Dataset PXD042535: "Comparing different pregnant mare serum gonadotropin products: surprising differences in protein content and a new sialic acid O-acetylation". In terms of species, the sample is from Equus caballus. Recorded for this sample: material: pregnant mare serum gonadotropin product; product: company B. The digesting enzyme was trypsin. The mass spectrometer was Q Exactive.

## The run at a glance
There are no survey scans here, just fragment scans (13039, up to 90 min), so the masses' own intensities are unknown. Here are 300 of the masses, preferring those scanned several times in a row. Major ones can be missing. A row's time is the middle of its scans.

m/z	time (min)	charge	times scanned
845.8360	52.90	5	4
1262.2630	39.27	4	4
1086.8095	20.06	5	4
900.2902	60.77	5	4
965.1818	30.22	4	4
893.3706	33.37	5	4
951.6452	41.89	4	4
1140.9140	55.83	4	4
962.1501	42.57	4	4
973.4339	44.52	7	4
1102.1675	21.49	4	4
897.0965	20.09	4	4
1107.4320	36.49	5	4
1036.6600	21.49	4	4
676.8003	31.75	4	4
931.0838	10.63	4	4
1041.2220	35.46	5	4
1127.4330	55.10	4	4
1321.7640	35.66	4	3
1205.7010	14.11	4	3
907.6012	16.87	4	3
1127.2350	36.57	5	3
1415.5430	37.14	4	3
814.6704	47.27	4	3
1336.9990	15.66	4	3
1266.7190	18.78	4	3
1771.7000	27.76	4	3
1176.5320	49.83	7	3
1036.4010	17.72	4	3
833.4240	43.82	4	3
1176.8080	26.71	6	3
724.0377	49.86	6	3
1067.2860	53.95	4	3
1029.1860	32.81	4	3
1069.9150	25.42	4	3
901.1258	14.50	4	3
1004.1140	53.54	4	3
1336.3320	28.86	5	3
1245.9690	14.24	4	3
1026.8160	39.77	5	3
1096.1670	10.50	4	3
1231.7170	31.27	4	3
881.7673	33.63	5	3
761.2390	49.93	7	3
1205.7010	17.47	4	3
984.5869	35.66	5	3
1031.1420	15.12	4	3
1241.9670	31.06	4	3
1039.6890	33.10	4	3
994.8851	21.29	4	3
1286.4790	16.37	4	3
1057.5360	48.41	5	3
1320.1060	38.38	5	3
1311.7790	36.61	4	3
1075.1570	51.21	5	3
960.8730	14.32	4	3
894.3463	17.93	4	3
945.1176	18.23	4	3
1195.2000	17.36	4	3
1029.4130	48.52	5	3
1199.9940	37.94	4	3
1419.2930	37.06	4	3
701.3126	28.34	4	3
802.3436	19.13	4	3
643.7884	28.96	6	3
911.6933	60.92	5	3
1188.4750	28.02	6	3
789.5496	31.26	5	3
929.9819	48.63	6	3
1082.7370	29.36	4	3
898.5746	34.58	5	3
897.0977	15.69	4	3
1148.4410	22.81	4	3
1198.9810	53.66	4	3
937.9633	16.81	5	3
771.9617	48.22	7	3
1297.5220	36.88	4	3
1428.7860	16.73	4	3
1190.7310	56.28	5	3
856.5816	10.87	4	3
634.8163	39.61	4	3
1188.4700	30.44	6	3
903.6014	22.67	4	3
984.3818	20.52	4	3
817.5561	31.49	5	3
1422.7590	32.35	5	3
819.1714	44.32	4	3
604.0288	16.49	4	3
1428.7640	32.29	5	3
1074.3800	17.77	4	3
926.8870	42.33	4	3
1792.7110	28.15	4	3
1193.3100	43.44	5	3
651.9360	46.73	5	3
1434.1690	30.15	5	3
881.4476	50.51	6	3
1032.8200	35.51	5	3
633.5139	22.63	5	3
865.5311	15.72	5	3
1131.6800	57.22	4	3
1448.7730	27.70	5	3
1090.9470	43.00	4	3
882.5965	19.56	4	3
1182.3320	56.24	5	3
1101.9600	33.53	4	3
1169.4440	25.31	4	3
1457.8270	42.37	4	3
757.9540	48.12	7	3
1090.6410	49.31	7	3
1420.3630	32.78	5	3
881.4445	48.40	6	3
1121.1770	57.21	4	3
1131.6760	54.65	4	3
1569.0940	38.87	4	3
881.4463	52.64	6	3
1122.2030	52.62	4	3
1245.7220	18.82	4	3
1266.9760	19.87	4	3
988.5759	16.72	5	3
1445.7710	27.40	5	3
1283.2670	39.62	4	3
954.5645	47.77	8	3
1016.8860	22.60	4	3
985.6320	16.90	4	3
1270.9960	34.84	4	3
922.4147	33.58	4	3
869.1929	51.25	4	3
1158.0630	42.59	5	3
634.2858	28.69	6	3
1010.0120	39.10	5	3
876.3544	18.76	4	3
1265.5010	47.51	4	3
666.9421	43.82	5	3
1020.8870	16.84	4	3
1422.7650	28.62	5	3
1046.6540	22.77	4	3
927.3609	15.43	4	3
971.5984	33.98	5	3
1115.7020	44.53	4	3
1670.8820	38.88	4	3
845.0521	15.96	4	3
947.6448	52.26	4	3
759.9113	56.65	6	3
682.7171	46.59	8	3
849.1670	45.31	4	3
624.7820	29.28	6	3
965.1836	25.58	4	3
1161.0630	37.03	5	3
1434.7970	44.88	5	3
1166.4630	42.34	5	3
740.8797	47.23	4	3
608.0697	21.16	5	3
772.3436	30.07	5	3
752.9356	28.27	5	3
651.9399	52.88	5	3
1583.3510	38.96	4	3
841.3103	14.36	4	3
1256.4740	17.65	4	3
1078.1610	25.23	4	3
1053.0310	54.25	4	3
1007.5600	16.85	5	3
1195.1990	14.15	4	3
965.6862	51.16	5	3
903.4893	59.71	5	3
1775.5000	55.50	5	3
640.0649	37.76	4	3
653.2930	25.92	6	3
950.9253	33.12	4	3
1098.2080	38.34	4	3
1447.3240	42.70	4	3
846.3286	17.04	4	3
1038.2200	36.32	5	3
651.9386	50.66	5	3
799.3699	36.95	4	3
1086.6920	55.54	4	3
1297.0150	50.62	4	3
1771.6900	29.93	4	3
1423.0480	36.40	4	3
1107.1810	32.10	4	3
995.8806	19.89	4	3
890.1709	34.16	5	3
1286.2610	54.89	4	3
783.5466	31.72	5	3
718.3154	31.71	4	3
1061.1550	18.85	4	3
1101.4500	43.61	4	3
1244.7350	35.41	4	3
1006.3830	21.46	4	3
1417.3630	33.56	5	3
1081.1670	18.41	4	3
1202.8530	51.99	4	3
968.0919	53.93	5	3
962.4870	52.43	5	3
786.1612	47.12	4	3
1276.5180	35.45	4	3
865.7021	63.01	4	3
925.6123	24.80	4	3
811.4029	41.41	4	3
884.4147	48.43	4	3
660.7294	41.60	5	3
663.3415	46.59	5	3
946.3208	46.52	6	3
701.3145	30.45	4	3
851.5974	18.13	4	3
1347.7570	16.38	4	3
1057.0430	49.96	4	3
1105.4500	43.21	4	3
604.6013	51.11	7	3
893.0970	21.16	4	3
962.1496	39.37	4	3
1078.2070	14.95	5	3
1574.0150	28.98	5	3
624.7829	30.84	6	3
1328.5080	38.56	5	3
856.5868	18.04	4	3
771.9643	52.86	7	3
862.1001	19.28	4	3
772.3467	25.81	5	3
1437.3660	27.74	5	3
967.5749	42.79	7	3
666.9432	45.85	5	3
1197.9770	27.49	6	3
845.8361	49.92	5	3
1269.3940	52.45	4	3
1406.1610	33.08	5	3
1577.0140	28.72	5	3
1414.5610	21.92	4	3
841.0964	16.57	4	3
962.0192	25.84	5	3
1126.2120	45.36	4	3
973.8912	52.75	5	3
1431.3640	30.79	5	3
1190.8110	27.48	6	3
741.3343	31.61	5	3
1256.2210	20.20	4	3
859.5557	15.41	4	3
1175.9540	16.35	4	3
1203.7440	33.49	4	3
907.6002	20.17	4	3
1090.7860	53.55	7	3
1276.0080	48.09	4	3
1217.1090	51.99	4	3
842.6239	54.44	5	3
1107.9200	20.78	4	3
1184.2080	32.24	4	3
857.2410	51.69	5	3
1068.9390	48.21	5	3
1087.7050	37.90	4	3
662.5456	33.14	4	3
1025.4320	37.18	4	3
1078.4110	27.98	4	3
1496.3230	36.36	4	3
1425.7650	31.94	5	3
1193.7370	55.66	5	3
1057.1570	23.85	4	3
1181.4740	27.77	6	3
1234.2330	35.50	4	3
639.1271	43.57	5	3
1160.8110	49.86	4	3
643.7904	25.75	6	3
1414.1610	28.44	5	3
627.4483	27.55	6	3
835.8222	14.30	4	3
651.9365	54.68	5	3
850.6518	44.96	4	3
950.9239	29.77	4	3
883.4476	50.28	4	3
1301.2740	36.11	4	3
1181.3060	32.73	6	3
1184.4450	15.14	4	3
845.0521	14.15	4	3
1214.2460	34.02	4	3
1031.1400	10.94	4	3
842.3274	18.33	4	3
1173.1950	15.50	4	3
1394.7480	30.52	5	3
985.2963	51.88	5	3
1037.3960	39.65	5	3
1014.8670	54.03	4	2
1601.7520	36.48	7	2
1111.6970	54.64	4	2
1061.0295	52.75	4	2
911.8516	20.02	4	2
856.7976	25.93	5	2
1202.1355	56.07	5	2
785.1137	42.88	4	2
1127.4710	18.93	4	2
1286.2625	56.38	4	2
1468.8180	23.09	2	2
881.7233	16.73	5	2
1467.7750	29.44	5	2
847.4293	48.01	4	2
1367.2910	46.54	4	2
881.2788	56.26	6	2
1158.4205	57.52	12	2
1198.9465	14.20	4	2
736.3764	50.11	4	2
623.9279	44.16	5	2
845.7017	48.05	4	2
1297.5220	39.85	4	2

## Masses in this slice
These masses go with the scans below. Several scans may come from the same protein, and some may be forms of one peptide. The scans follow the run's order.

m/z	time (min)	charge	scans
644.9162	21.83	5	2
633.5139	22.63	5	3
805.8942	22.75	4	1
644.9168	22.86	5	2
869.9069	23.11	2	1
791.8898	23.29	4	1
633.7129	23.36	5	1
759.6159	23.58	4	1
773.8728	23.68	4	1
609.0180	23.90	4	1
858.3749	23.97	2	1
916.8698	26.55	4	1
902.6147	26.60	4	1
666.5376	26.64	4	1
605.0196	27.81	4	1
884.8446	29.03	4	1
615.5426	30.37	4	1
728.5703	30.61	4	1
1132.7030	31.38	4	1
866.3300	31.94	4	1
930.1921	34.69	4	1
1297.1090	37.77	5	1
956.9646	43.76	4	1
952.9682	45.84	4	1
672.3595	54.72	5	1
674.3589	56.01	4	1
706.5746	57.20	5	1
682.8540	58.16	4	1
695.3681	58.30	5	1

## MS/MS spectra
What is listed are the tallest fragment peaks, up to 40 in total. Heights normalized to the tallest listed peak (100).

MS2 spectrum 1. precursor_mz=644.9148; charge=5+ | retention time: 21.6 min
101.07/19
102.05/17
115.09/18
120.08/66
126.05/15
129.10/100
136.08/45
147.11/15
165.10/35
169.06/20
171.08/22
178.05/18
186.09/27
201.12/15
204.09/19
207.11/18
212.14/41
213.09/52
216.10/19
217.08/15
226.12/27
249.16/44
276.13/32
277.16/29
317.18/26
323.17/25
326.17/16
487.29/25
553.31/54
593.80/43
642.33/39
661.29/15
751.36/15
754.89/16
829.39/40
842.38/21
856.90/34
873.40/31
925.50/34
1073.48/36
Ranking:
- KLTSGPSSGNKEPPQPDLNTVAEGETSH(cam)ASK: 30%
Source protein: Trans-golgi network protein 2 (TGOLN2, A0A3Q2KP35), if the peptide is right
Peak identities:
129.10 → y1-H2O
593.80 → b12²⁺
642.33 → b13²⁺
1073.48 → y10
856.90 → y16²⁺
873.40 → y8
487.29 → b5
101.07 → imm. Q
102.05 → imm. E
754.89 → b15²⁺
147.11 → y1

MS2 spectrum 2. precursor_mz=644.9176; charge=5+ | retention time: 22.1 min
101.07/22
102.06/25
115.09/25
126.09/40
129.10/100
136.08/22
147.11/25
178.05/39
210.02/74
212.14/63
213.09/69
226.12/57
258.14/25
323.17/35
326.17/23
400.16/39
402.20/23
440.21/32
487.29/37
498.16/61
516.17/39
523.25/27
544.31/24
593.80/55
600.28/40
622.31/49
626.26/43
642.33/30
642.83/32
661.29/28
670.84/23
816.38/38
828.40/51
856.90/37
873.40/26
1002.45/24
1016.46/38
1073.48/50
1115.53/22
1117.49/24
Ranking: no reliable match

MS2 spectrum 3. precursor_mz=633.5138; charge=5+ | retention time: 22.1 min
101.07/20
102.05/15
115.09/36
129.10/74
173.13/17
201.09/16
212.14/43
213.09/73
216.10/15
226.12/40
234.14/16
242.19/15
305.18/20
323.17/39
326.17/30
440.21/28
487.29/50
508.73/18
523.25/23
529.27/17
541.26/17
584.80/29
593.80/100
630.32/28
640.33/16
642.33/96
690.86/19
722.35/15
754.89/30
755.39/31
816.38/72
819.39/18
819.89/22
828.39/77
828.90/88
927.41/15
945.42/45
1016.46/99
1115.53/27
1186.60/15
Ranking:
- KLTSGPSSGNKEPPQPDLNTVAEGETSHASK: 99%
Source protein: Trans-golgi network protein 2 (TGOLN2, A0A3Q2KP35)
Peak identities:
593.80 → b12²⁺
1016.46 → y10
642.33 → b13²⁺
828.90 → y16²⁺ M+1
828.39 → y16²⁺
129.10 → y1-H2O
213.09 → int PD
816.38 → y8
487.29 → b5
945.42 → y9
226.12 → int PQ
323.17 → int PPQ
755.39 → b15²⁺ M+1
326.17 → int PDL
754.89 → b15²⁺
584.80 → b12-H2O²⁺
630.32 → y6
440.21 → int PDLN
1115.53 → y11
819.89 → y16-NH3²⁺
305.18 → y3
101.07 → imm. Q
690.86 → b14²⁺
819.39 → y16-H2O²⁺
508.73 → y10²⁺
541.26 → int PDLNT
529.27 → y5
234.14 → y2
640.33 → int PDLNTV
201.09 → int AE
102.05 → imm. E
216.10 → int NT
927.41 → y9-H2O
242.19 → b2
1186.60 → b12
722.35 → y14²⁺

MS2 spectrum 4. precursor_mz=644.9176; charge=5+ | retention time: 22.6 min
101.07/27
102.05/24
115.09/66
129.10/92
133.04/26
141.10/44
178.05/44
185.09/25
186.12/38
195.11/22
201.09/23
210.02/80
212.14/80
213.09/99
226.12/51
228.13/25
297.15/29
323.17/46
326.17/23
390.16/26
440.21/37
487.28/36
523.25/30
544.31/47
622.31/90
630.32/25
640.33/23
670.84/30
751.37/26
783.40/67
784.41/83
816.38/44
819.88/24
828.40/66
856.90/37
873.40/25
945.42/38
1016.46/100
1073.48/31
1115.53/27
Ranking:
- (cam)-KLTSGPSSGNKEPPQPDLNTVAEGETSHASK: 20%
- K(cam)LTSGPSSGNKEPPQPDLNTVAEGETSHASK: 15%
The site of the modification is ambiguous.
Source protein: Trans-golgi network protein 2 (TGOLN2, A0A3Q2KP35), if the peptide is right
Peak identities (first sequence):
1016.46 → y10
129.10 → y1-H2O
622.31 → b12²⁺
783.40 → b15²⁺
828.40 → y16²⁺
544.31 → b5
323.17 → int PPQ
816.38 → y8
141.10 → b2-H2O²⁺
945.42 → y9
186.12 → b1
440.21 → int PDLN
487.28 → b4
670.84 → b13²⁺
1115.53 → y11
101.07 → imm. Q
630.32 → y6
102.05 → imm. E
819.88 → y16-NH3²⁺
640.33 → int PDLNTV
326.17 → int PDL

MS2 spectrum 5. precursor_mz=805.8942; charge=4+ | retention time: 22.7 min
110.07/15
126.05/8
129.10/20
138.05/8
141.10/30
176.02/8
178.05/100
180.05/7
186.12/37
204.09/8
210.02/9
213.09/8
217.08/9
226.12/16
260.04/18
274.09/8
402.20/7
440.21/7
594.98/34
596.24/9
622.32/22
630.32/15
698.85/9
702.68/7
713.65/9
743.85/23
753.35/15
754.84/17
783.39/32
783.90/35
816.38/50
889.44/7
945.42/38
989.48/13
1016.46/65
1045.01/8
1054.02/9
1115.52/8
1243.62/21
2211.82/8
Ranking:
- K(cam)LTSGPSSGNKEPPQPDLNTVAEGETSHASK: 20%
- (cam)-KLTSGPSSGNKEPPQPDLNTVAEGETSHASK: 15%
The site of the modification is ambiguous.
Source protein: Trans-golgi network protein 2 (TGOLN2, A0A3Q2KP35), if the peptide is right
Peak identities (first sequence):
1016.46 → y10
816.38 → y8
945.42 → y9
783.90 → b15²⁺ M+1
783.39 → b15²⁺
141.10 → b2-H2O²⁺
622.32 → b12²⁺
1243.62 → b12
129.10 → y1-H2O
226.12 → int PQ
110.07 → imm. H
630.32 → y6
989.48 → y19²⁺
1115.52 → y11
213.09 → int PD
1045.01 → b20-NH3²⁺
702.68 → b20³⁺
889.44 → b17²⁺
440.21 → int PDLN

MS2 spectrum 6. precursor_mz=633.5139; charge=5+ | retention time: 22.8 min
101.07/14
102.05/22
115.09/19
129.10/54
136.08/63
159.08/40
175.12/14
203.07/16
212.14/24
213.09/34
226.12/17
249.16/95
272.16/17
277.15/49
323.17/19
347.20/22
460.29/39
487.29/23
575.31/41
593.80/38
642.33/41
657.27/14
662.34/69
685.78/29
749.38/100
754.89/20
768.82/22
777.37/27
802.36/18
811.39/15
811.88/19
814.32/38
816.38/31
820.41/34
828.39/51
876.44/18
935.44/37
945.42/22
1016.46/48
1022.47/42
Same precursor as scan 3. Shared peaks include scan 3's b5, b12²⁺, b13²⁺, b15²⁺, y8, y9, y10 and y16²⁺.
Ranking:
- KLTSGPSSGNKEPPQPDLNTVAEGETSHASK: 60%
Source protein: Trans-golgi network protein 2 (TGOLN2, A0A3Q2KP35), if the peptide is right
Peak identities:
129.10 → y1-H2O
828.39 → y16²⁺
1016.46 → y10
642.33 → b13²⁺
593.80 → b12²⁺
816.38 → y8
487.29 → b5
945.42 → y9
102.05 → imm. E
754.89 → b15²⁺
323.17 → int PPQ
272.16 → int TVA
101.07 → imm. Q

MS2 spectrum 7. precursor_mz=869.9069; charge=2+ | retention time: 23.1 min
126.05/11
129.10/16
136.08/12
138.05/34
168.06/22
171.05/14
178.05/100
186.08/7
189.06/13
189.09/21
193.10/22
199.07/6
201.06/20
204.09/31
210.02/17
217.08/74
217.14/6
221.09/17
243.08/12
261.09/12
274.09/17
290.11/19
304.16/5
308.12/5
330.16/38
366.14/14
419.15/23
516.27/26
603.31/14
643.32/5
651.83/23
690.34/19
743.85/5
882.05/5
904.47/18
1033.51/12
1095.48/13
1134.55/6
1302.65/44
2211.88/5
Ranking:
- GYSEPATETLSSPASKN: 99%
Source protein: Protein HEG homolog 1 (HEG1, A0A9L0S3K4)
Peak identities:
1302.65 → y13
516.27 → y5
651.83 → y13²⁺
419.15 → b4-H2O
193.10 → a2
290.11 → b3-H2O
690.34 → y7
904.47 → y9
221.09 → b2
603.31 → y6
136.08 → imm. Y
1033.51 → y10
1134.55 → y11
308.12 → b3

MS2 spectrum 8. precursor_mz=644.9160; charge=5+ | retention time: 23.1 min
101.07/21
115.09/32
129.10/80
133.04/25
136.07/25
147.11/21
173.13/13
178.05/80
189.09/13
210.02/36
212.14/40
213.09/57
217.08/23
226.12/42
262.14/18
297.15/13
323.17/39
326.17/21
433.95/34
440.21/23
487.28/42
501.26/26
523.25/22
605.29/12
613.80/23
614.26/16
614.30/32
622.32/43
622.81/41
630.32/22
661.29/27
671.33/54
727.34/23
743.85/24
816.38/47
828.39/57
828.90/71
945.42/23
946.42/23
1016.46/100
Ranking:
- KLTSGPSSGNK(cam)EPPQPDLNTVAEGETSHASK: 20%
- KLTSGPSSGNKE(cam)PPQPDLNTVAEGETSHASK: 10%
The site of the modification is ambiguous.
Source protein: Trans-golgi network protein 2 (TGOLN2, A0A3Q2KP35), if the peptide is right
Peak identities (first sequence):
1016.46 → y10
129.10 → y1-H2O
828.90 → y16²⁺ M+1
828.39 → y16²⁺
816.38 → y8
622.32 → b12²⁺
487.28 → b5
323.17 → int PPQ
614.30 → b12-NH3²⁺ M+1
946.42 → y9 M+1
613.80 → b12-NH3²⁺
945.42 → y9
440.21 → int PDLN
630.32 → y6
147.11 → y1
326.17 → int PDL
101.07 → imm. Q

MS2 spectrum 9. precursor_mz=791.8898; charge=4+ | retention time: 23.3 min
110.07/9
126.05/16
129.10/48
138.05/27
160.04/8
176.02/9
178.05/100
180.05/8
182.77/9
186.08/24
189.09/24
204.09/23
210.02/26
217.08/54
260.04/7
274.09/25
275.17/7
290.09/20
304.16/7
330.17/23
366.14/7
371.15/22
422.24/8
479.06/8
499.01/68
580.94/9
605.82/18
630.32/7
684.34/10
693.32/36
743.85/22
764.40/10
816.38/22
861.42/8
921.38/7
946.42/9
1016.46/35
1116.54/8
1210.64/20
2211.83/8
Ranking:
- KLTSGPSSGN(deam)KEPPQPDLNTVAEGETSHASK: 30%
- KLTSGPSSGNKEPPQ(deam)PDLNTVAEGETSHASK: 10%
- KLTSGPSSGNKEPPQPDLNTVAEGETSHASK with an M+1 precursor: 10%
Source protein: Trans-golgi network protein 2 (TGOLN2, A0A3Q2KP35), if the peptide is right
Peak identities (first sequence):
129.10 → y1-H2O
1016.46 → y10
816.38 → y8
110.07 → imm. H
861.42 → b17²⁺
630.32 → y6

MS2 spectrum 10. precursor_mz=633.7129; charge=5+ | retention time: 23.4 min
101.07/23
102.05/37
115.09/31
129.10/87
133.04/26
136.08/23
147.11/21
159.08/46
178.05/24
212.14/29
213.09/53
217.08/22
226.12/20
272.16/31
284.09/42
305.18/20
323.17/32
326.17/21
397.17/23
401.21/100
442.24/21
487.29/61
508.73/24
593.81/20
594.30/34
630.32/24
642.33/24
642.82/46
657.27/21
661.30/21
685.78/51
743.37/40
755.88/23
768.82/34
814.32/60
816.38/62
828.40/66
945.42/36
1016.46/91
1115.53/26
Ranking:
- KLTSGPSSGN(deam)KEPPQPDLNTVAEGETSHASK: 45%
- KLTSGPSSGNKEPPQPDLNTVAEGETSHASK with an M+1 precursor: 30%
- KLTSGPSSGNKEPPQ(deam)PDLNTVAEGETSHASK: 5%
Source protein: Trans-golgi network protein 2 (TGOLN2, A0A3Q2KP35), if the peptide is right
Peak identities (first sequence):
1016.46 → y10
129.10 → y1-H2O
828.40 → y16²⁺
816.38 → y8
487.29 → b5
642.82 → b13²⁺
102.05 → imm. E
945.42 → y9
594.30 → b12²⁺
323.17 → int PPQ
272.16 → int TVA
1115.53 → y11
508.73 → y10²⁺
630.32 → y6
101.07 → imm. Q
147.11 → y1
442.24 → y4
326.17 → int PDL
305.18 → y3

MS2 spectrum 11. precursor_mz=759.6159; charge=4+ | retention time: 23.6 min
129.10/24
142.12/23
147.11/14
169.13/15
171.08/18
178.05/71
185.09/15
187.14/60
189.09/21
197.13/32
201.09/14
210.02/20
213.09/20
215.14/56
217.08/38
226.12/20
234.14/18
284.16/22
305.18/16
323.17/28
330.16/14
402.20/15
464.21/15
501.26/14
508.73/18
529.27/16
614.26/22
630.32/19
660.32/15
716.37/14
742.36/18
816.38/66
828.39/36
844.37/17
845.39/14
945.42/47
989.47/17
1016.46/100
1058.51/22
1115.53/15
Against scan 3, this peptide measures about 128.10 Da lighter. Shared peaks include that scan's y3, y5, y8, y9, y10, y10²⁺, y11 and y16²⁺. Shifted by that mass: scan 3's b12 to 1058.51 (b11 here).
Ranking:
- LTSGPSSGNKEPPQPDLNTVAEGETSHASK: 90%
Source protein: Trans-golgi network protein 2 (TGOLN2, A0A3Q2KP35)
Peak identities:
1016.46 → y10
816.38 → y8
187.14 → a2
215.14 → b2
945.42 → y9
828.39 → y16²⁺
197.13 → b2-H2O
323.17 → int PPQ
129.10 → y1-H2O
284.16 → b3-H2O
1058.51 → b11
189.09 → int TS
226.12 → int PQ
213.09 → int PD
508.73 → y10²⁺
234.14 → y2
171.08 → int TS-H2O
989.47 → y19²⁺
529.27 → y5
305.18 → y3
1115.53 → y11
464.21 → y9-H2O²⁺
185.09 → int PS
147.11 → y1
201.09 → int AE

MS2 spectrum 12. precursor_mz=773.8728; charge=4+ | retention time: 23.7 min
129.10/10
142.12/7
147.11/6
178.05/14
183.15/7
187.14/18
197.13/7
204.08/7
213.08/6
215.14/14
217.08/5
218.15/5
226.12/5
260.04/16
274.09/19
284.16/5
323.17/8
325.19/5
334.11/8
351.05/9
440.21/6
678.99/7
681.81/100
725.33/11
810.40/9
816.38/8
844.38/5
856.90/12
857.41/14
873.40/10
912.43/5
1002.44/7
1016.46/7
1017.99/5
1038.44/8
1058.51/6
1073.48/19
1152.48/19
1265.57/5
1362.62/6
Ranking:
- LTSGPSSGNKEPPQPDLNTVAEGETSH(cam)ASK: 30%
Source protein: Trans-golgi network protein 2 (TGOLN2, A0A3Q2KP35), if the peptide is right
Peak identities:
1073.48 → y10
187.14 → a2
215.14 → b2
857.41 → y16²⁺ M+1
856.90 → y16²⁺
873.40 → y8
129.10 → y1-H2O
816.38 → y7
323.17 → int PPQ
197.13 → b2-H2O
678.99 → y19³⁺
1002.44 → y9
1058.51 → b11
147.11 → y1
440.21 → int PDLN
1017.99 → y19²⁺
912.43 → b10-NH3
284.16 → b3-H2O

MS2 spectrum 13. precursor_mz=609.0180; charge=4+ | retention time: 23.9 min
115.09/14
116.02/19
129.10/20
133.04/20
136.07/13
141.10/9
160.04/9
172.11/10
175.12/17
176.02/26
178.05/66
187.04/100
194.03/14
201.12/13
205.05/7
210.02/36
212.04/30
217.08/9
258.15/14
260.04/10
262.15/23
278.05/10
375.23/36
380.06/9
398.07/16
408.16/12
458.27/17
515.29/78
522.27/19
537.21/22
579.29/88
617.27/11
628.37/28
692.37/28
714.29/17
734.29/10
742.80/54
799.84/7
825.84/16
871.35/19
Ranking: none found

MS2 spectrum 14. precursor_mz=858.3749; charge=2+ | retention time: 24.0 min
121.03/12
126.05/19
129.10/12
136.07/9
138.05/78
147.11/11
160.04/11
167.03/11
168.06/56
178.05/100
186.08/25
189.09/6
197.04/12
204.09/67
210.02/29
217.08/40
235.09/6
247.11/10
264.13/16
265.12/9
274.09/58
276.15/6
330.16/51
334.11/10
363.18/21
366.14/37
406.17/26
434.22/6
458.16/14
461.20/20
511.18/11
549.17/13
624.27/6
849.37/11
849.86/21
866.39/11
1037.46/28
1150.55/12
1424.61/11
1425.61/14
Ranking:
- QYGGC(cam)LGNGNNFASEK: 99%
Source protein: Protein AMBP (AMBP, A0A5F5PEG5)
Peak identities:
1037.46 → y10
406.17 → b4
363.18 → y3
849.86 → p-NH3²⁺
264.13 → a2
1425.61 → y14 M+1
549.17 → b5-NH3
1150.55 → y11
129.10 → y1-H2O
1424.61 → y14
147.11 → y1
866.39 → y8
849.37 → p-H2O²⁺
136.07 → imm. Y
434.22 → y4
276.15 → y2

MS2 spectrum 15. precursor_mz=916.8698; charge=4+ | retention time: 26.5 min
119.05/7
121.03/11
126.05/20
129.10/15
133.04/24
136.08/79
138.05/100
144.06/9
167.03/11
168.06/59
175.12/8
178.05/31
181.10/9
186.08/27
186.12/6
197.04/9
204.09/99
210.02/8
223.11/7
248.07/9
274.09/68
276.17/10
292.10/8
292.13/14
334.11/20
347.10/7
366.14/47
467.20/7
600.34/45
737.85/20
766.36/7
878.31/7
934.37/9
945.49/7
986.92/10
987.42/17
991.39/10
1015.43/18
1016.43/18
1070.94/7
Ranking:
- KC(cam)QC(cam)DELC(cam)SYYQSC(cam)C(cam)ADYQAEC(cam)K(cam)PQVTR: 25%
Source protein: Vitronectin (VTN, F6V881), if the peptide is right
Peak identities:
136.08 → imm. Y
600.34 → y5
133.04 → imm. C(cam)
1015.43 → y16²⁺
276.17 → y2
934.37 → b7
175.12 → y1
1070.94 → y17-NH3²⁺
347.10 → int C(cam)AD
945.49 → y7

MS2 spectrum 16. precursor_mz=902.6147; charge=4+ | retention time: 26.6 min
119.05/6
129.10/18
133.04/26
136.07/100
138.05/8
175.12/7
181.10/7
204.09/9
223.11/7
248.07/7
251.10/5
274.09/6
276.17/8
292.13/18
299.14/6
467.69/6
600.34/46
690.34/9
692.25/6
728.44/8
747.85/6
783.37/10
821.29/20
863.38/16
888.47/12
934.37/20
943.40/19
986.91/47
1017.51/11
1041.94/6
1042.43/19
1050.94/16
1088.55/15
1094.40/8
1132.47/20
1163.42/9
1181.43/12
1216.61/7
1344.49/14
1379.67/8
Ranking:
- KC(cam)QC(cam)DELC(cam)SYYQSC(cam)C(cam)ADYQAEC(cam)KPQVTR: 99%
Source protein: Vitronectin (VTN, F6V881)
Peak identities:
136.07 → imm. Y
986.91 → y16²⁺
600.34 → y5
133.04 → imm. C(cam)
821.29 → b6
1132.47 → y18²⁺
934.37 → b7
943.40 → y15²⁺
1042.43 → y17-NH3²⁺
292.13 → int YQ
1050.94 → y17²⁺
863.38 → y14²⁺
1088.55 → y9
1344.49 → b10
888.47 → y7
1181.43 → b9
1017.51 → y8
783.37 → y13²⁺
1163.42 → b9-H2O
690.34 → y11²⁺
1379.67 → y11
728.44 → y6
1094.40 → b8
276.17 → y2
223.11 → int SY-CO
1216.61 → y10
248.07 → int C(cam)S
175.12 → y1
747.85 → y12²⁺
692.25 → b5
1041.94 → y17-H2O²⁺
467.69 → b7²⁺
251.10 → int SY

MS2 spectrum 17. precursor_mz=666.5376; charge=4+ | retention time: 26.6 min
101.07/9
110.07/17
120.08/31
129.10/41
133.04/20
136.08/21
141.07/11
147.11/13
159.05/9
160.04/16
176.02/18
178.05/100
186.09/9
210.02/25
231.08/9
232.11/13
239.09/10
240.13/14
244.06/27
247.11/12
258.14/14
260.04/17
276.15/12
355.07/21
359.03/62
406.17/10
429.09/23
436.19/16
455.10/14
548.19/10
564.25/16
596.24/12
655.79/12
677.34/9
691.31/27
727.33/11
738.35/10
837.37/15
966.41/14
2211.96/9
Ranking:
- QYGGC(cam)LGNGNNFASEKEC(cam)LQTC(cam)R: 90%
Source protein: Protein AMBP (AMBP, A0A5F5PEG5)
Peak identities:
120.08 → imm. F
691.31 → y11²⁺
136.08 → imm. Y
133.04 → imm. C(cam)
436.19 → y3
564.25 → y4
837.37 → y6
966.41 → y7
655.79 → y10²⁺
548.19 → b5-H2O
406.17 → b4
101.07 → a1
677.34 → y5

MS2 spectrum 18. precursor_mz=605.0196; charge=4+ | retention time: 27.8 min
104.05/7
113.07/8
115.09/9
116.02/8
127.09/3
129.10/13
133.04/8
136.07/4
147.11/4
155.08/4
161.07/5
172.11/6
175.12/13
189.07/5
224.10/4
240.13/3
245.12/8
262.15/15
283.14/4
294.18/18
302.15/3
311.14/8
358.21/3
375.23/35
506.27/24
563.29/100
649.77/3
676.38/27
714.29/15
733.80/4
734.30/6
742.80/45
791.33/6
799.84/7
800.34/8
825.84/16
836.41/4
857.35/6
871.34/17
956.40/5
Ranking: no reliable match

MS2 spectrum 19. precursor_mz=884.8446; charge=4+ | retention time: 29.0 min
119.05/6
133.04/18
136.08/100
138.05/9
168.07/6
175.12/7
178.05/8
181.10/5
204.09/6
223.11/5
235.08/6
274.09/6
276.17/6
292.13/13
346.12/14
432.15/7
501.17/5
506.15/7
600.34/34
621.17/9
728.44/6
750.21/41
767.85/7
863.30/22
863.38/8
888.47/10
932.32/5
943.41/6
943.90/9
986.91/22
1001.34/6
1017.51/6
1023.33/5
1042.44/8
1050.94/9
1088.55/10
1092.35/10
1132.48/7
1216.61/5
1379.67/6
Compared with scan 16, this peptide measures about 71.08 Da lighter. Recurring here: that scan's y9, y10, y11, y14²⁺, y15²⁺, y16²⁺, y17²⁺ and y18²⁺. Shifted by that mass: that scan's b5 to 621.17 (b4 here), b6 to 750.21 (b5 here), b7 to 863.30 (b6 here), b8 to 1023.33 (b7 here).
Ranking:
- (cam)-C(cam)QC(cam)DELC(cam)SYYQSC(cam)C(cam)ADYQAEC(cam)KPQVTR: 75%
Source protein: Vitronectin (VTN, F6V881), if the peptide is right
Peak identities:
136.08 → imm. Y
750.21 → b5
600.34 → y5
986.91 → y16²⁺
863.30 → b6
133.04 → imm. C(cam)
346.12 → b2
292.13 → int YQ
1092.35 → b8-H2O
1088.55 → y9
888.47 → y7
621.17 → b4
1050.94 → y17²⁺
943.90 → y15²⁺ M+1
1042.44 → y17-NH3²⁺
863.38 → y14²⁺
1132.48 → y18²⁺
175.12 → y1
506.15 → b3
1017.51 → y8
728.44 → y6
276.17 → y2
943.41 → y15²⁺
1379.67 → y11
1216.61 → y10
1023.33 → b7

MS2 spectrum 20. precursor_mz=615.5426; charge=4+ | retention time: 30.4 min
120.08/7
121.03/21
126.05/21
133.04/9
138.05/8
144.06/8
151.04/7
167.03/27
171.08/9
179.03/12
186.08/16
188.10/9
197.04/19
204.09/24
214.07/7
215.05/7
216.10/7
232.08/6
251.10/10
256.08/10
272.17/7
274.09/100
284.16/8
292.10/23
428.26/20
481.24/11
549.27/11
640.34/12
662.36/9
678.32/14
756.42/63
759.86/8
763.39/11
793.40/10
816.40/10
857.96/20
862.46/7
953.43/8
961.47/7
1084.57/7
Ranking: unassigned

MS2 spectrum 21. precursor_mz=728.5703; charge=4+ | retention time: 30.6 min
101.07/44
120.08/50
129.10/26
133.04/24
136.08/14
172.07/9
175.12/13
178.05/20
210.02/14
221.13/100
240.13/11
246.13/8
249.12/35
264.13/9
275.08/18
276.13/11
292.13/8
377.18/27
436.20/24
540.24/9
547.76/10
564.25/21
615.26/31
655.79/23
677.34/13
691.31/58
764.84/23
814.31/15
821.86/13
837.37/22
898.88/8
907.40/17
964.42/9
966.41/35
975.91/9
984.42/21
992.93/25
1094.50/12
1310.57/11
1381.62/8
Against scan 17, the neutral mass is about 248.13 Da heavier. The peaks in common include that scan's y3, y4, y5, y6, y7, y10²⁺ and y11²⁺.
Ranking:
- TFQYGGC(cam)LGNGNNFASEKEC(cam)LQTC(cam)R: 99%
Source protein: Protein AMBP (AMBP, A0A5F5PEG5)
Peak identities:
221.13 → a2
691.31 → y11²⁺
120.08 → imm. F
101.07 → imm. Q
249.12 → b2
966.41 → y7
377.18 → b3
992.93 → y17²⁺
436.20 → y3
133.04 → imm. C(cam)
655.79 → y10²⁺
764.84 → y12²⁺
837.37 → y6
564.25 → y4
984.42 → b9
275.08 → int GGC(cam)
907.40 → y15²⁺
814.31 → b7
136.08 → imm. Y
821.86 → y13²⁺
677.34 → y5
175.12 → y1
1094.50 → y8
1310.57 → y10
276.13 → int FQ
547.76 → y8²⁺
264.13 → int QY-CO
540.24 → b4
964.42 → y16²⁺
172.07 → int GN
898.88 → y15-NH3²⁺
292.13 → int QY
1381.62 → y11

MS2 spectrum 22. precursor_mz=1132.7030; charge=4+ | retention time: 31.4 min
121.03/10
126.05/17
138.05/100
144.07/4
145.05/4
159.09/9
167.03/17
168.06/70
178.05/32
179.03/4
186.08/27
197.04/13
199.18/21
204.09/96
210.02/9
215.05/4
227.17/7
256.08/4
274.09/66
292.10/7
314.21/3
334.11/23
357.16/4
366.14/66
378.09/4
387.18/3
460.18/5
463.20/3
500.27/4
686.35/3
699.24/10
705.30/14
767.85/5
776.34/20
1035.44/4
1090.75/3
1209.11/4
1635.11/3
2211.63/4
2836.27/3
Ranking:
- LISGEWGC(cam)C(cam)PVPEAVC(cam)C(cam)SDHQHC(cam)C(cam)PQGYM(ox)C(cam)VAGGQC(cam)QR with an M+1 precursor: 35%
- LISGEWGC(cam)C(cam)P(ox)VPEAVC(cam)C(cam)SDHQHC(cam)C(cam)PQGYMC(cam)VAGGQC(cam)QR with an M+1 precursor: 5%
- LISGEWGC(cam)C(cam)PVP(ox)EAVC(cam)C(cam)SDHQHC(cam)C(cam)PQGYMC(cam)VAGGQC(cam)QR with an M+1 precursor: 5%
- LISGEWGC(cam)C(cam)PVPEAVC(cam)C(cam)SDHQHC(cam)C(cam)P(ox)QGYMC(cam)VAGGQC(cam)QR with an M+1 precursor: 5%
The site of the modification is ambiguous.
Source protein: Progranulin (GRN, F7AB03), if the peptide is right
Peak identities (first sequence):
199.18 → a2
776.34 → y7
705.30 → y6
159.09 → imm. W
227.17 → b2
500.27 → b5
1035.44 → y9
463.20 → y3
686.35 → b6
314.21 → b3

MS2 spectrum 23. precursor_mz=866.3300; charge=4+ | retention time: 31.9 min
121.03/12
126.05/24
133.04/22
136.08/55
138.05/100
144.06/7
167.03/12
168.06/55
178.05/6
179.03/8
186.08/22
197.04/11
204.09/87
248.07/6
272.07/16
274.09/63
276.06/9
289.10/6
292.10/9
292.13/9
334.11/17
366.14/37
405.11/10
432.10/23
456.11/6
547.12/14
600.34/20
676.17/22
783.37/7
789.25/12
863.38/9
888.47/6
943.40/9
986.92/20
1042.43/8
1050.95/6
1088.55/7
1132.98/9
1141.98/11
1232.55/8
Compared with scan 16, the neutral mass is about 145.14 Da lighter. Shared peaks include that scan's y5, y7, y9, y13²⁺, y14²⁺, y15²⁺, y16²⁺ and y17²⁺. Moved by the same mass: that scan's b7 to 789.25 (b6 here).
Ranking:
- C(cam)Q(-nh3)C(cam)DELC(cam)SYYQSC(cam)C(cam)ADYQAEC(cam)KPQVTR: 75%
Source protein: Vitronectin (VTN, F6V881), if the peptide is right
Peak identities:
136.08 → imm. Y
432.10 → b3
676.17 → b5
133.04 → a1
600.34 → y5
986.92 → y16²⁺
272.07 → b2
547.12 → b4
789.25 → b6
405.11 → int C(cam)DE
863.38 → y14²⁺
943.40 → y15²⁺
1042.43 → y17-NH3²⁺
1088.55 → y9
783.37 → y13²⁺
1050.95 → y17²⁺
888.47 → y7

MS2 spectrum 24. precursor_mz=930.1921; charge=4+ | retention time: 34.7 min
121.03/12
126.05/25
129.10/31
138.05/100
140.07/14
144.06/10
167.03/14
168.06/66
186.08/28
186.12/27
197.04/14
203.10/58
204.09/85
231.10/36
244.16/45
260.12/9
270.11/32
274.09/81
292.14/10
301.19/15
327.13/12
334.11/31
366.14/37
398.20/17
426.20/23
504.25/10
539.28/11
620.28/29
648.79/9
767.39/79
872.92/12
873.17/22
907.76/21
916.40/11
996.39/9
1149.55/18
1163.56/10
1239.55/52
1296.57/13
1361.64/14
Ranking: not identified

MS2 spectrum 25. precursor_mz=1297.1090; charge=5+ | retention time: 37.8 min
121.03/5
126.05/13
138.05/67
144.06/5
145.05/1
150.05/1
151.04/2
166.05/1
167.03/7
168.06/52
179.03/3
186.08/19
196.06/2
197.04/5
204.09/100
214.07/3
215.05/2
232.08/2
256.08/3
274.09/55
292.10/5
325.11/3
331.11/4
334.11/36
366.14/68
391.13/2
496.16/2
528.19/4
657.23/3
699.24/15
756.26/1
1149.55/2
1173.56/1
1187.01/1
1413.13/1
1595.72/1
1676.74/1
Ranking: unknown

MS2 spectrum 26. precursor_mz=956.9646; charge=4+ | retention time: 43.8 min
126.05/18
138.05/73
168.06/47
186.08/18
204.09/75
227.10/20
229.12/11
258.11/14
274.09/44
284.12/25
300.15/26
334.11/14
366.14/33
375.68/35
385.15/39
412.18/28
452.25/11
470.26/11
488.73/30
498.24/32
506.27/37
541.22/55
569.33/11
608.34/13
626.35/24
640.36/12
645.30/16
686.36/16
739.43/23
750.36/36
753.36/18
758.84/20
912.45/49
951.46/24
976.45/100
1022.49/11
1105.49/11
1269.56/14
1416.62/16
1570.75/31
Ranking:
- EVALGVGIPGDSIVTLADRGEC(cam)VPGEQEPEPM(ox)PFSR: 90%
Source protein: Protein AMBP (AMBP, A0A5F5PEG5)
Peak identities:
976.45 → y8
541.22 → int PGEQE
912.45 → y8-CH4SO
506.27 → y4
750.36 → y6
375.68 → y6²⁺
488.73 → y8²⁺
412.18 → int PGEQ
300.15 → b3
284.12 → int PGE
626.35 → b7
739.43 → b8
758.84 → y13²⁺
686.36 → y6-CH4SO
608.34 → b7-H2O
452.25 → b5-H2O
1105.49 → y9
470.26 → b5
569.33 → b6
229.12 → b2

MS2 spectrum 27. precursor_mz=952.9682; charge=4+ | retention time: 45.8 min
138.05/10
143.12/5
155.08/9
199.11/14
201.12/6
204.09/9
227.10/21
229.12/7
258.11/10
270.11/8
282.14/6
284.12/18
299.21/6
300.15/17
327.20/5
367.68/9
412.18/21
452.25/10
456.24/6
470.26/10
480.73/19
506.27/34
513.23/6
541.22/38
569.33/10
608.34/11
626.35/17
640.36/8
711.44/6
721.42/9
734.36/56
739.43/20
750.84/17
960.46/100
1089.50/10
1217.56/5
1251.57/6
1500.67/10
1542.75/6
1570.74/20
Compared with scan 26, the neutral mass is about 15.99 Da lighter. The peaks in common include scan 26's b2, b3, b5, b6, b7, b8 and y4. Moved by the same mass, divided by the ion's charge: scan 26's y6 to 734.36, y6²⁺ to 367.68, y8 to 960.46, y8²⁺ to 480.73, y9 to 1089.50.
Ranking:
- EVALGVGIPGDSIVTLADRGEC(cam)VPGEQEPEPMPFSR: 90%
Source protein: Protein AMBP (AMBP, A0A5F5PEG5)
Peak identities:
960.46 → y8
734.36 → y6
541.22 → int PGEQE
506.27 → y4
227.10 → int EP
412.18 → int PGEQ
739.43 → b8
480.73 → y8²⁺
284.12 → int PGE
750.84 → y13²⁺
626.35 → b7
300.15 → b3
199.11 → int EP-CO
608.34 → b7-H2O
1089.50 → y9
470.26 → b5
569.33 → b6
258.11 → int EQ
1500.67 → y13
452.25 → b5-H2O
367.68 → y6²⁺
721.42 → b8-H2O
155.08 → int PG
270.11 → int PGD
229.12 → b2
1251.57 → y22²⁺
201.12 → a2
711.44 → a8
282.14 → b3-H2O
1217.56 → y10
327.20 → int LGVG

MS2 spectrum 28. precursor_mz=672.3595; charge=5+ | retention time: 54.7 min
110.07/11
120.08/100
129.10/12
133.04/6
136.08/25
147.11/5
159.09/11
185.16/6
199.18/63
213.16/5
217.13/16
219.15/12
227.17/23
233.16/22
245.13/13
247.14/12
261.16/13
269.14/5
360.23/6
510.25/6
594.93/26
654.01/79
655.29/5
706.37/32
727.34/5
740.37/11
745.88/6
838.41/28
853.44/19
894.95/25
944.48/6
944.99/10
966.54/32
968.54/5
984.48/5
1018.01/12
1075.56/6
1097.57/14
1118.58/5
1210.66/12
Ranking:
- LLIFHVDQPFLFVLWDQQHKFPVFMGR: 90%
Source protein: Serpin family G member 1 (SERPING1, F7CZW9)
Peak identities:
120.08 → imm. F
199.18 → a2
706.37 → y6
966.54 → b8
838.41 → y13²⁺
894.95 → y14²⁺
227.17 → b2
233.16 → int IF-CO
853.44 → y7
217.13 → int PF-CO
261.16 → int IF
245.13 → int PF
219.15 → int FV-CO
1210.66 → b10
1018.01 → y16²⁺
247.14 → int FV
110.07 → imm. H
159.09 → imm. W
944.99 → y15²⁺ M+1
510.25 → y4
360.23 → int LFV
185.16 → int VL-CO
944.48 → y15²⁺
1118.58 → y9
213.16 → int VL

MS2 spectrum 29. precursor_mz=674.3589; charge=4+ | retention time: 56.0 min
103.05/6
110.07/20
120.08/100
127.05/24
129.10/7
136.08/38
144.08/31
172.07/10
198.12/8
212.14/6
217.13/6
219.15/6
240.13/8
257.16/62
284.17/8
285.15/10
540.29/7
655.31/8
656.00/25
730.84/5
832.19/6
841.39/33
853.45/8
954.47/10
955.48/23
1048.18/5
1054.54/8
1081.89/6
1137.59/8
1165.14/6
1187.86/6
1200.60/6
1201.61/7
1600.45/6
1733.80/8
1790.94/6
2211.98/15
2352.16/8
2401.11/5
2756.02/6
Ranking:
- (cam)-NLLIFHVDQPFLFVLWDQQHK: 40%
Source protein: Serpin family G member 1 (SERPING1, F7CZW9), if the peptide is right
Peak identities:
120.08 → imm. F
257.16 → a2
841.39 → y6
144.08 → a1
110.07 → imm. H
285.15 → b2
172.07 → b1
954.47 → y7
1137.59 → b9
284.17 → y2
655.31 → y5
540.29 → y4
1201.61 → y9 M+1
129.10 → y1-H2O
1200.60 → y9

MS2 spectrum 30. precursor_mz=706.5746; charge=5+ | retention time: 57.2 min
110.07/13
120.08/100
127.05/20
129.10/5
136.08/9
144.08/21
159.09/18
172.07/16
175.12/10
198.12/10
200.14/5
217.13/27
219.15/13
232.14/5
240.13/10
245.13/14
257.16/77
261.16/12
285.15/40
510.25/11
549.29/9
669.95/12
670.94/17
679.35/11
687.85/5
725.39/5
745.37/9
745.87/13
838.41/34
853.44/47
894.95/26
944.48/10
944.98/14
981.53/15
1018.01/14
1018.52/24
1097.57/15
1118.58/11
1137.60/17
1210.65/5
Compared with scan 28, this peptide measures about 171.08 Da heavier. The peaks in common include that scan's y4, y7, y9, y13²⁺, y14²⁺, y15²⁺ and y16²⁺. Moved by the same mass: that scan's b8 to 1137.60 (b9 here).
Ranking:
- (cam)-NLLIFHVDQPFLFVLWDQQHKFPVFMGR: 85%
Source protein: Serpin family G member 1 (SERPING1, F7CZW9)
Peak identities:
120.08 → imm. F
257.16 → a2
853.44 → y7
285.15 → b2
838.41 → y13²⁺
217.13 → int PF-CO
894.95 → y14²⁺
1018.52 → y16²⁺ M+1
144.08 → a1
159.09 → imm. W
1137.60 → b9
172.07 → b1
981.53 → y8
1018.01 → y16²⁺
944.98 → y15²⁺ M+1
245.13 → int PF
745.87 → y12²⁺ M+1
110.07 → imm. H
261.16 → int IF
1118.58 → y9
679.35 → y11-NH3²⁺
510.25 → y4
175.12 → y1
944.48 → y15²⁺
745.37 → y12²⁺
232.14 → y2
687.85 → y11²⁺

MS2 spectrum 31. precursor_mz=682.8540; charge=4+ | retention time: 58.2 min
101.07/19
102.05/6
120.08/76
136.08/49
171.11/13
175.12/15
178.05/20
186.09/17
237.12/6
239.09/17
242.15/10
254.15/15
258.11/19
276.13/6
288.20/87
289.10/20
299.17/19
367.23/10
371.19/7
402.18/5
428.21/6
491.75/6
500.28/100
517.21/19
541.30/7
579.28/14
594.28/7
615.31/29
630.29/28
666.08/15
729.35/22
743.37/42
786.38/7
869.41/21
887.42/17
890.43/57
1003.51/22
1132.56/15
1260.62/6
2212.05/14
Ranking:
- C(cam)QLDLVGTLGQLGLQELFQDPDLR: 99%
Source protein: Serpin family F member 2 (SERPINF2, A0A9L0TER8)
Peak identities:
500.28 → y4
288.20 → y2
120.08 → imm. F
890.43 → y7
743.37 → y6
615.31 → y5
630.29 → b5
729.35 → b6
1003.51 → y8
869.41 → b8-H2O
289.10 → b2
258.11 → int QE
299.17 → int LGQ
517.21 → b4
101.07 → imm. Q
887.42 → b8
186.09 → int GQ
175.12 → y1
1132.56 → y9
171.11 → int LG
242.15 → int QL
371.19 → int LQE
786.38 → b7
102.05 → imm. E
428.21 → int GLQE
1260.62 → y10
276.13 → int FQ
402.18 → b3

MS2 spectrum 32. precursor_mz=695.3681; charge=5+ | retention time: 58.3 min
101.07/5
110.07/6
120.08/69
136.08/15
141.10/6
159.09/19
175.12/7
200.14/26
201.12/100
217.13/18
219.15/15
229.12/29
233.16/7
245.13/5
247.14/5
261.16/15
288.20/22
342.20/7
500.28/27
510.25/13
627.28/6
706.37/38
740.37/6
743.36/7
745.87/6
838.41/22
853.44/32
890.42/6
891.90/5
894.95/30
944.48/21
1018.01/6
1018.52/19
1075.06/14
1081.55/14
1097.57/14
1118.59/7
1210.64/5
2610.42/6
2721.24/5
Relative to scan 30, the neutral mass is about 56.03 Da lighter. Recurring here: that scan's y1, y4, y7, y9, y13²⁺, y14²⁺, y15²⁺ and y16²⁺. Moved by the same mass: scan 30's b2 to 229.12, b9 to 1081.55.
Ranking:
- N(deam)LLIFHVDQPFLFVLWDQQHKFPVFMGR: 90%
Source protein: Serpin family G member 1 (SERPING1, F7CZW9)
Peak identities:
201.12 → a2
120.08 → imm. F
706.37 → y6
853.44 → y7
894.95 → y14²⁺
229.12 → b2
838.41 → y13²⁺
944.48 → y15²⁺
159.09 → imm. W
217.13 → int PF-CO
261.16 → int IF
219.15 → int FV-CO
1081.55 → b9
510.25 → y4
233.16 → int IF-CO
342.20 → b3
1118.59 → y9
175.12 → y1
110.07 → imm. H
1018.01 → y16²⁺
101.07 → imm. Q
245.13 → int PF
247.14 → int FV

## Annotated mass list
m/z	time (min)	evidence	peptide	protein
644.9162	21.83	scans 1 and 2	KLTSGPSSGNKEPPQPDLNTVAEGETSH(cam)ASK (only a guess)	TGOLN2, if the peptide is right
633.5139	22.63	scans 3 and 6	KLTSGPSSGNKEPPQPDLNTVAEGETSHASK	TGOLN2
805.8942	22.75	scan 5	K(cam)LTSGPSSGNKEPPQPDLNTVAEGETSHASK (only a guess)	TGOLN2, if the peptide is right
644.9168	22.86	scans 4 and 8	KLTSGPSSGNK(cam)EPPQPDLNTVAEGETSHASK (only a guess)	TGOLN2, if the peptide is right
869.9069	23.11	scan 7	GYSEPATETLSSPASKN	HEG1
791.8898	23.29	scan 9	KLTSGPSSGN(deam)KEPPQPDLNTVAEGETSHASK (only a guess)	TGOLN2, if the peptide is right
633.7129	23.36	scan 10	KLTSGPSSGN(deam)KEPPQPDLNTVAEGETSHASK (only a guess)	TGOLN2, if the peptide is right
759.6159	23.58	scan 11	LTSGPSSGNKEPPQPDLNTVAEGETSHASK	TGOLN2
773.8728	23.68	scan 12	LTSGPSSGNKEPPQPDLNTVAEGETSH(cam)ASK (only a guess)	TGOLN2, if the peptide is right
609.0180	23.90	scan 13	unlabelled	-
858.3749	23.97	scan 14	QYGGC(cam)LGNGNNFASEK	AMBP
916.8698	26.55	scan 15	KC(cam)QC(cam)DELC(cam)SYYQSC(cam)C(cam)ADYQAEC(cam)K(cam)PQVTR (only a guess)	VTN, if the peptide is right
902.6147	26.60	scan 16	KC(cam)QC(cam)DELC(cam)SYYQSC(cam)C(cam)ADYQAEC(cam)KPQVTR	VTN
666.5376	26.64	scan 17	QYGGC(cam)LGNGNNFASEKEC(cam)LQTC(cam)R	AMBP
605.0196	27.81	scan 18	unlabelled	-
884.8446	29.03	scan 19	(cam)-C(cam)QC(cam)DELC(cam)SYYQSC(cam)C(cam)ADYQAEC(cam)KPQVTR (uncertain)	VTN, if the peptide is right
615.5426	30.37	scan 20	unlabelled	-
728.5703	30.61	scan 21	TFQYGGC(cam)LGNGNNFASEKEC(cam)LQTC(cam)R	AMBP
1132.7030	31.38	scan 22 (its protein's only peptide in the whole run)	LISGEWGC(cam)C(cam)PVPEAVC(cam)C(cam)SDHQHC(cam)C(cam)PQGYM(ox)C(cam)VAGGQC(cam)QR with an M+1 precursor (only a guess)	GRN, if the peptide is right (rests on one peptide)
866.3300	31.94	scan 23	C(cam)Q(-nh3)C(cam)DELC(cam)SYYQSC(cam)C(cam)ADYQAEC(cam)KPQVTR (uncertain)	VTN, if the peptide is right
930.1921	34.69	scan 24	unlabelled	-
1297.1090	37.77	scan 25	unlabelled	-
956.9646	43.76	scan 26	EVALGVGIPGDSIVTLADRGEC(cam)VPGEQEPEPM(ox)PFSR	AMBP
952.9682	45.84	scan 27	EVALGVGIPGDSIVTLADRGEC(cam)VPGEQEPEPMPFSR	AMBP
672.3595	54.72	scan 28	LLIFHVDQPFLFVLWDQQHKFPVFMGR	SERPING1
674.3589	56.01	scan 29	(cam)-NLLIFHVDQPFLFVLWDQQHK (only a guess)	SERPING1, if the peptide is right
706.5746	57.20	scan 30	(cam)-NLLIFHVDQPFLFVLWDQQHKFPVFMGR	SERPING1
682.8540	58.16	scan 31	C(cam)QLDLVGTLGQLGLQELFQDPDLR	SERPINF2
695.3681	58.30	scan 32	N(deam)LLIFHVDQPFLFVLWDQQHKFPVFMGR	SERPING1

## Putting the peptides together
- Scans 3 and 11: 2 peptides of Trans-golgi network protein 2 (TGOLN2, A0A3Q2KP35). These scans cover residues 231-261 of its 436 residues. Scans 1, 4, 5, 6, 8, 9, 10 and 12 may belong here too.
- Scans 14, 17, 21, 26 and 27: 4 peptides of Protein AMBP (AMBP, A0A5F5PEG5). These scans cover residues 167-202 and 258-282 of its 352 residues.
- Scans 28, 30 and 32: 2 peptides of Serpin family G member 1 (SERPING1, F7CZW9). These scans cover residues 535-562 of its 568 residues. Scan 29 may belong here too.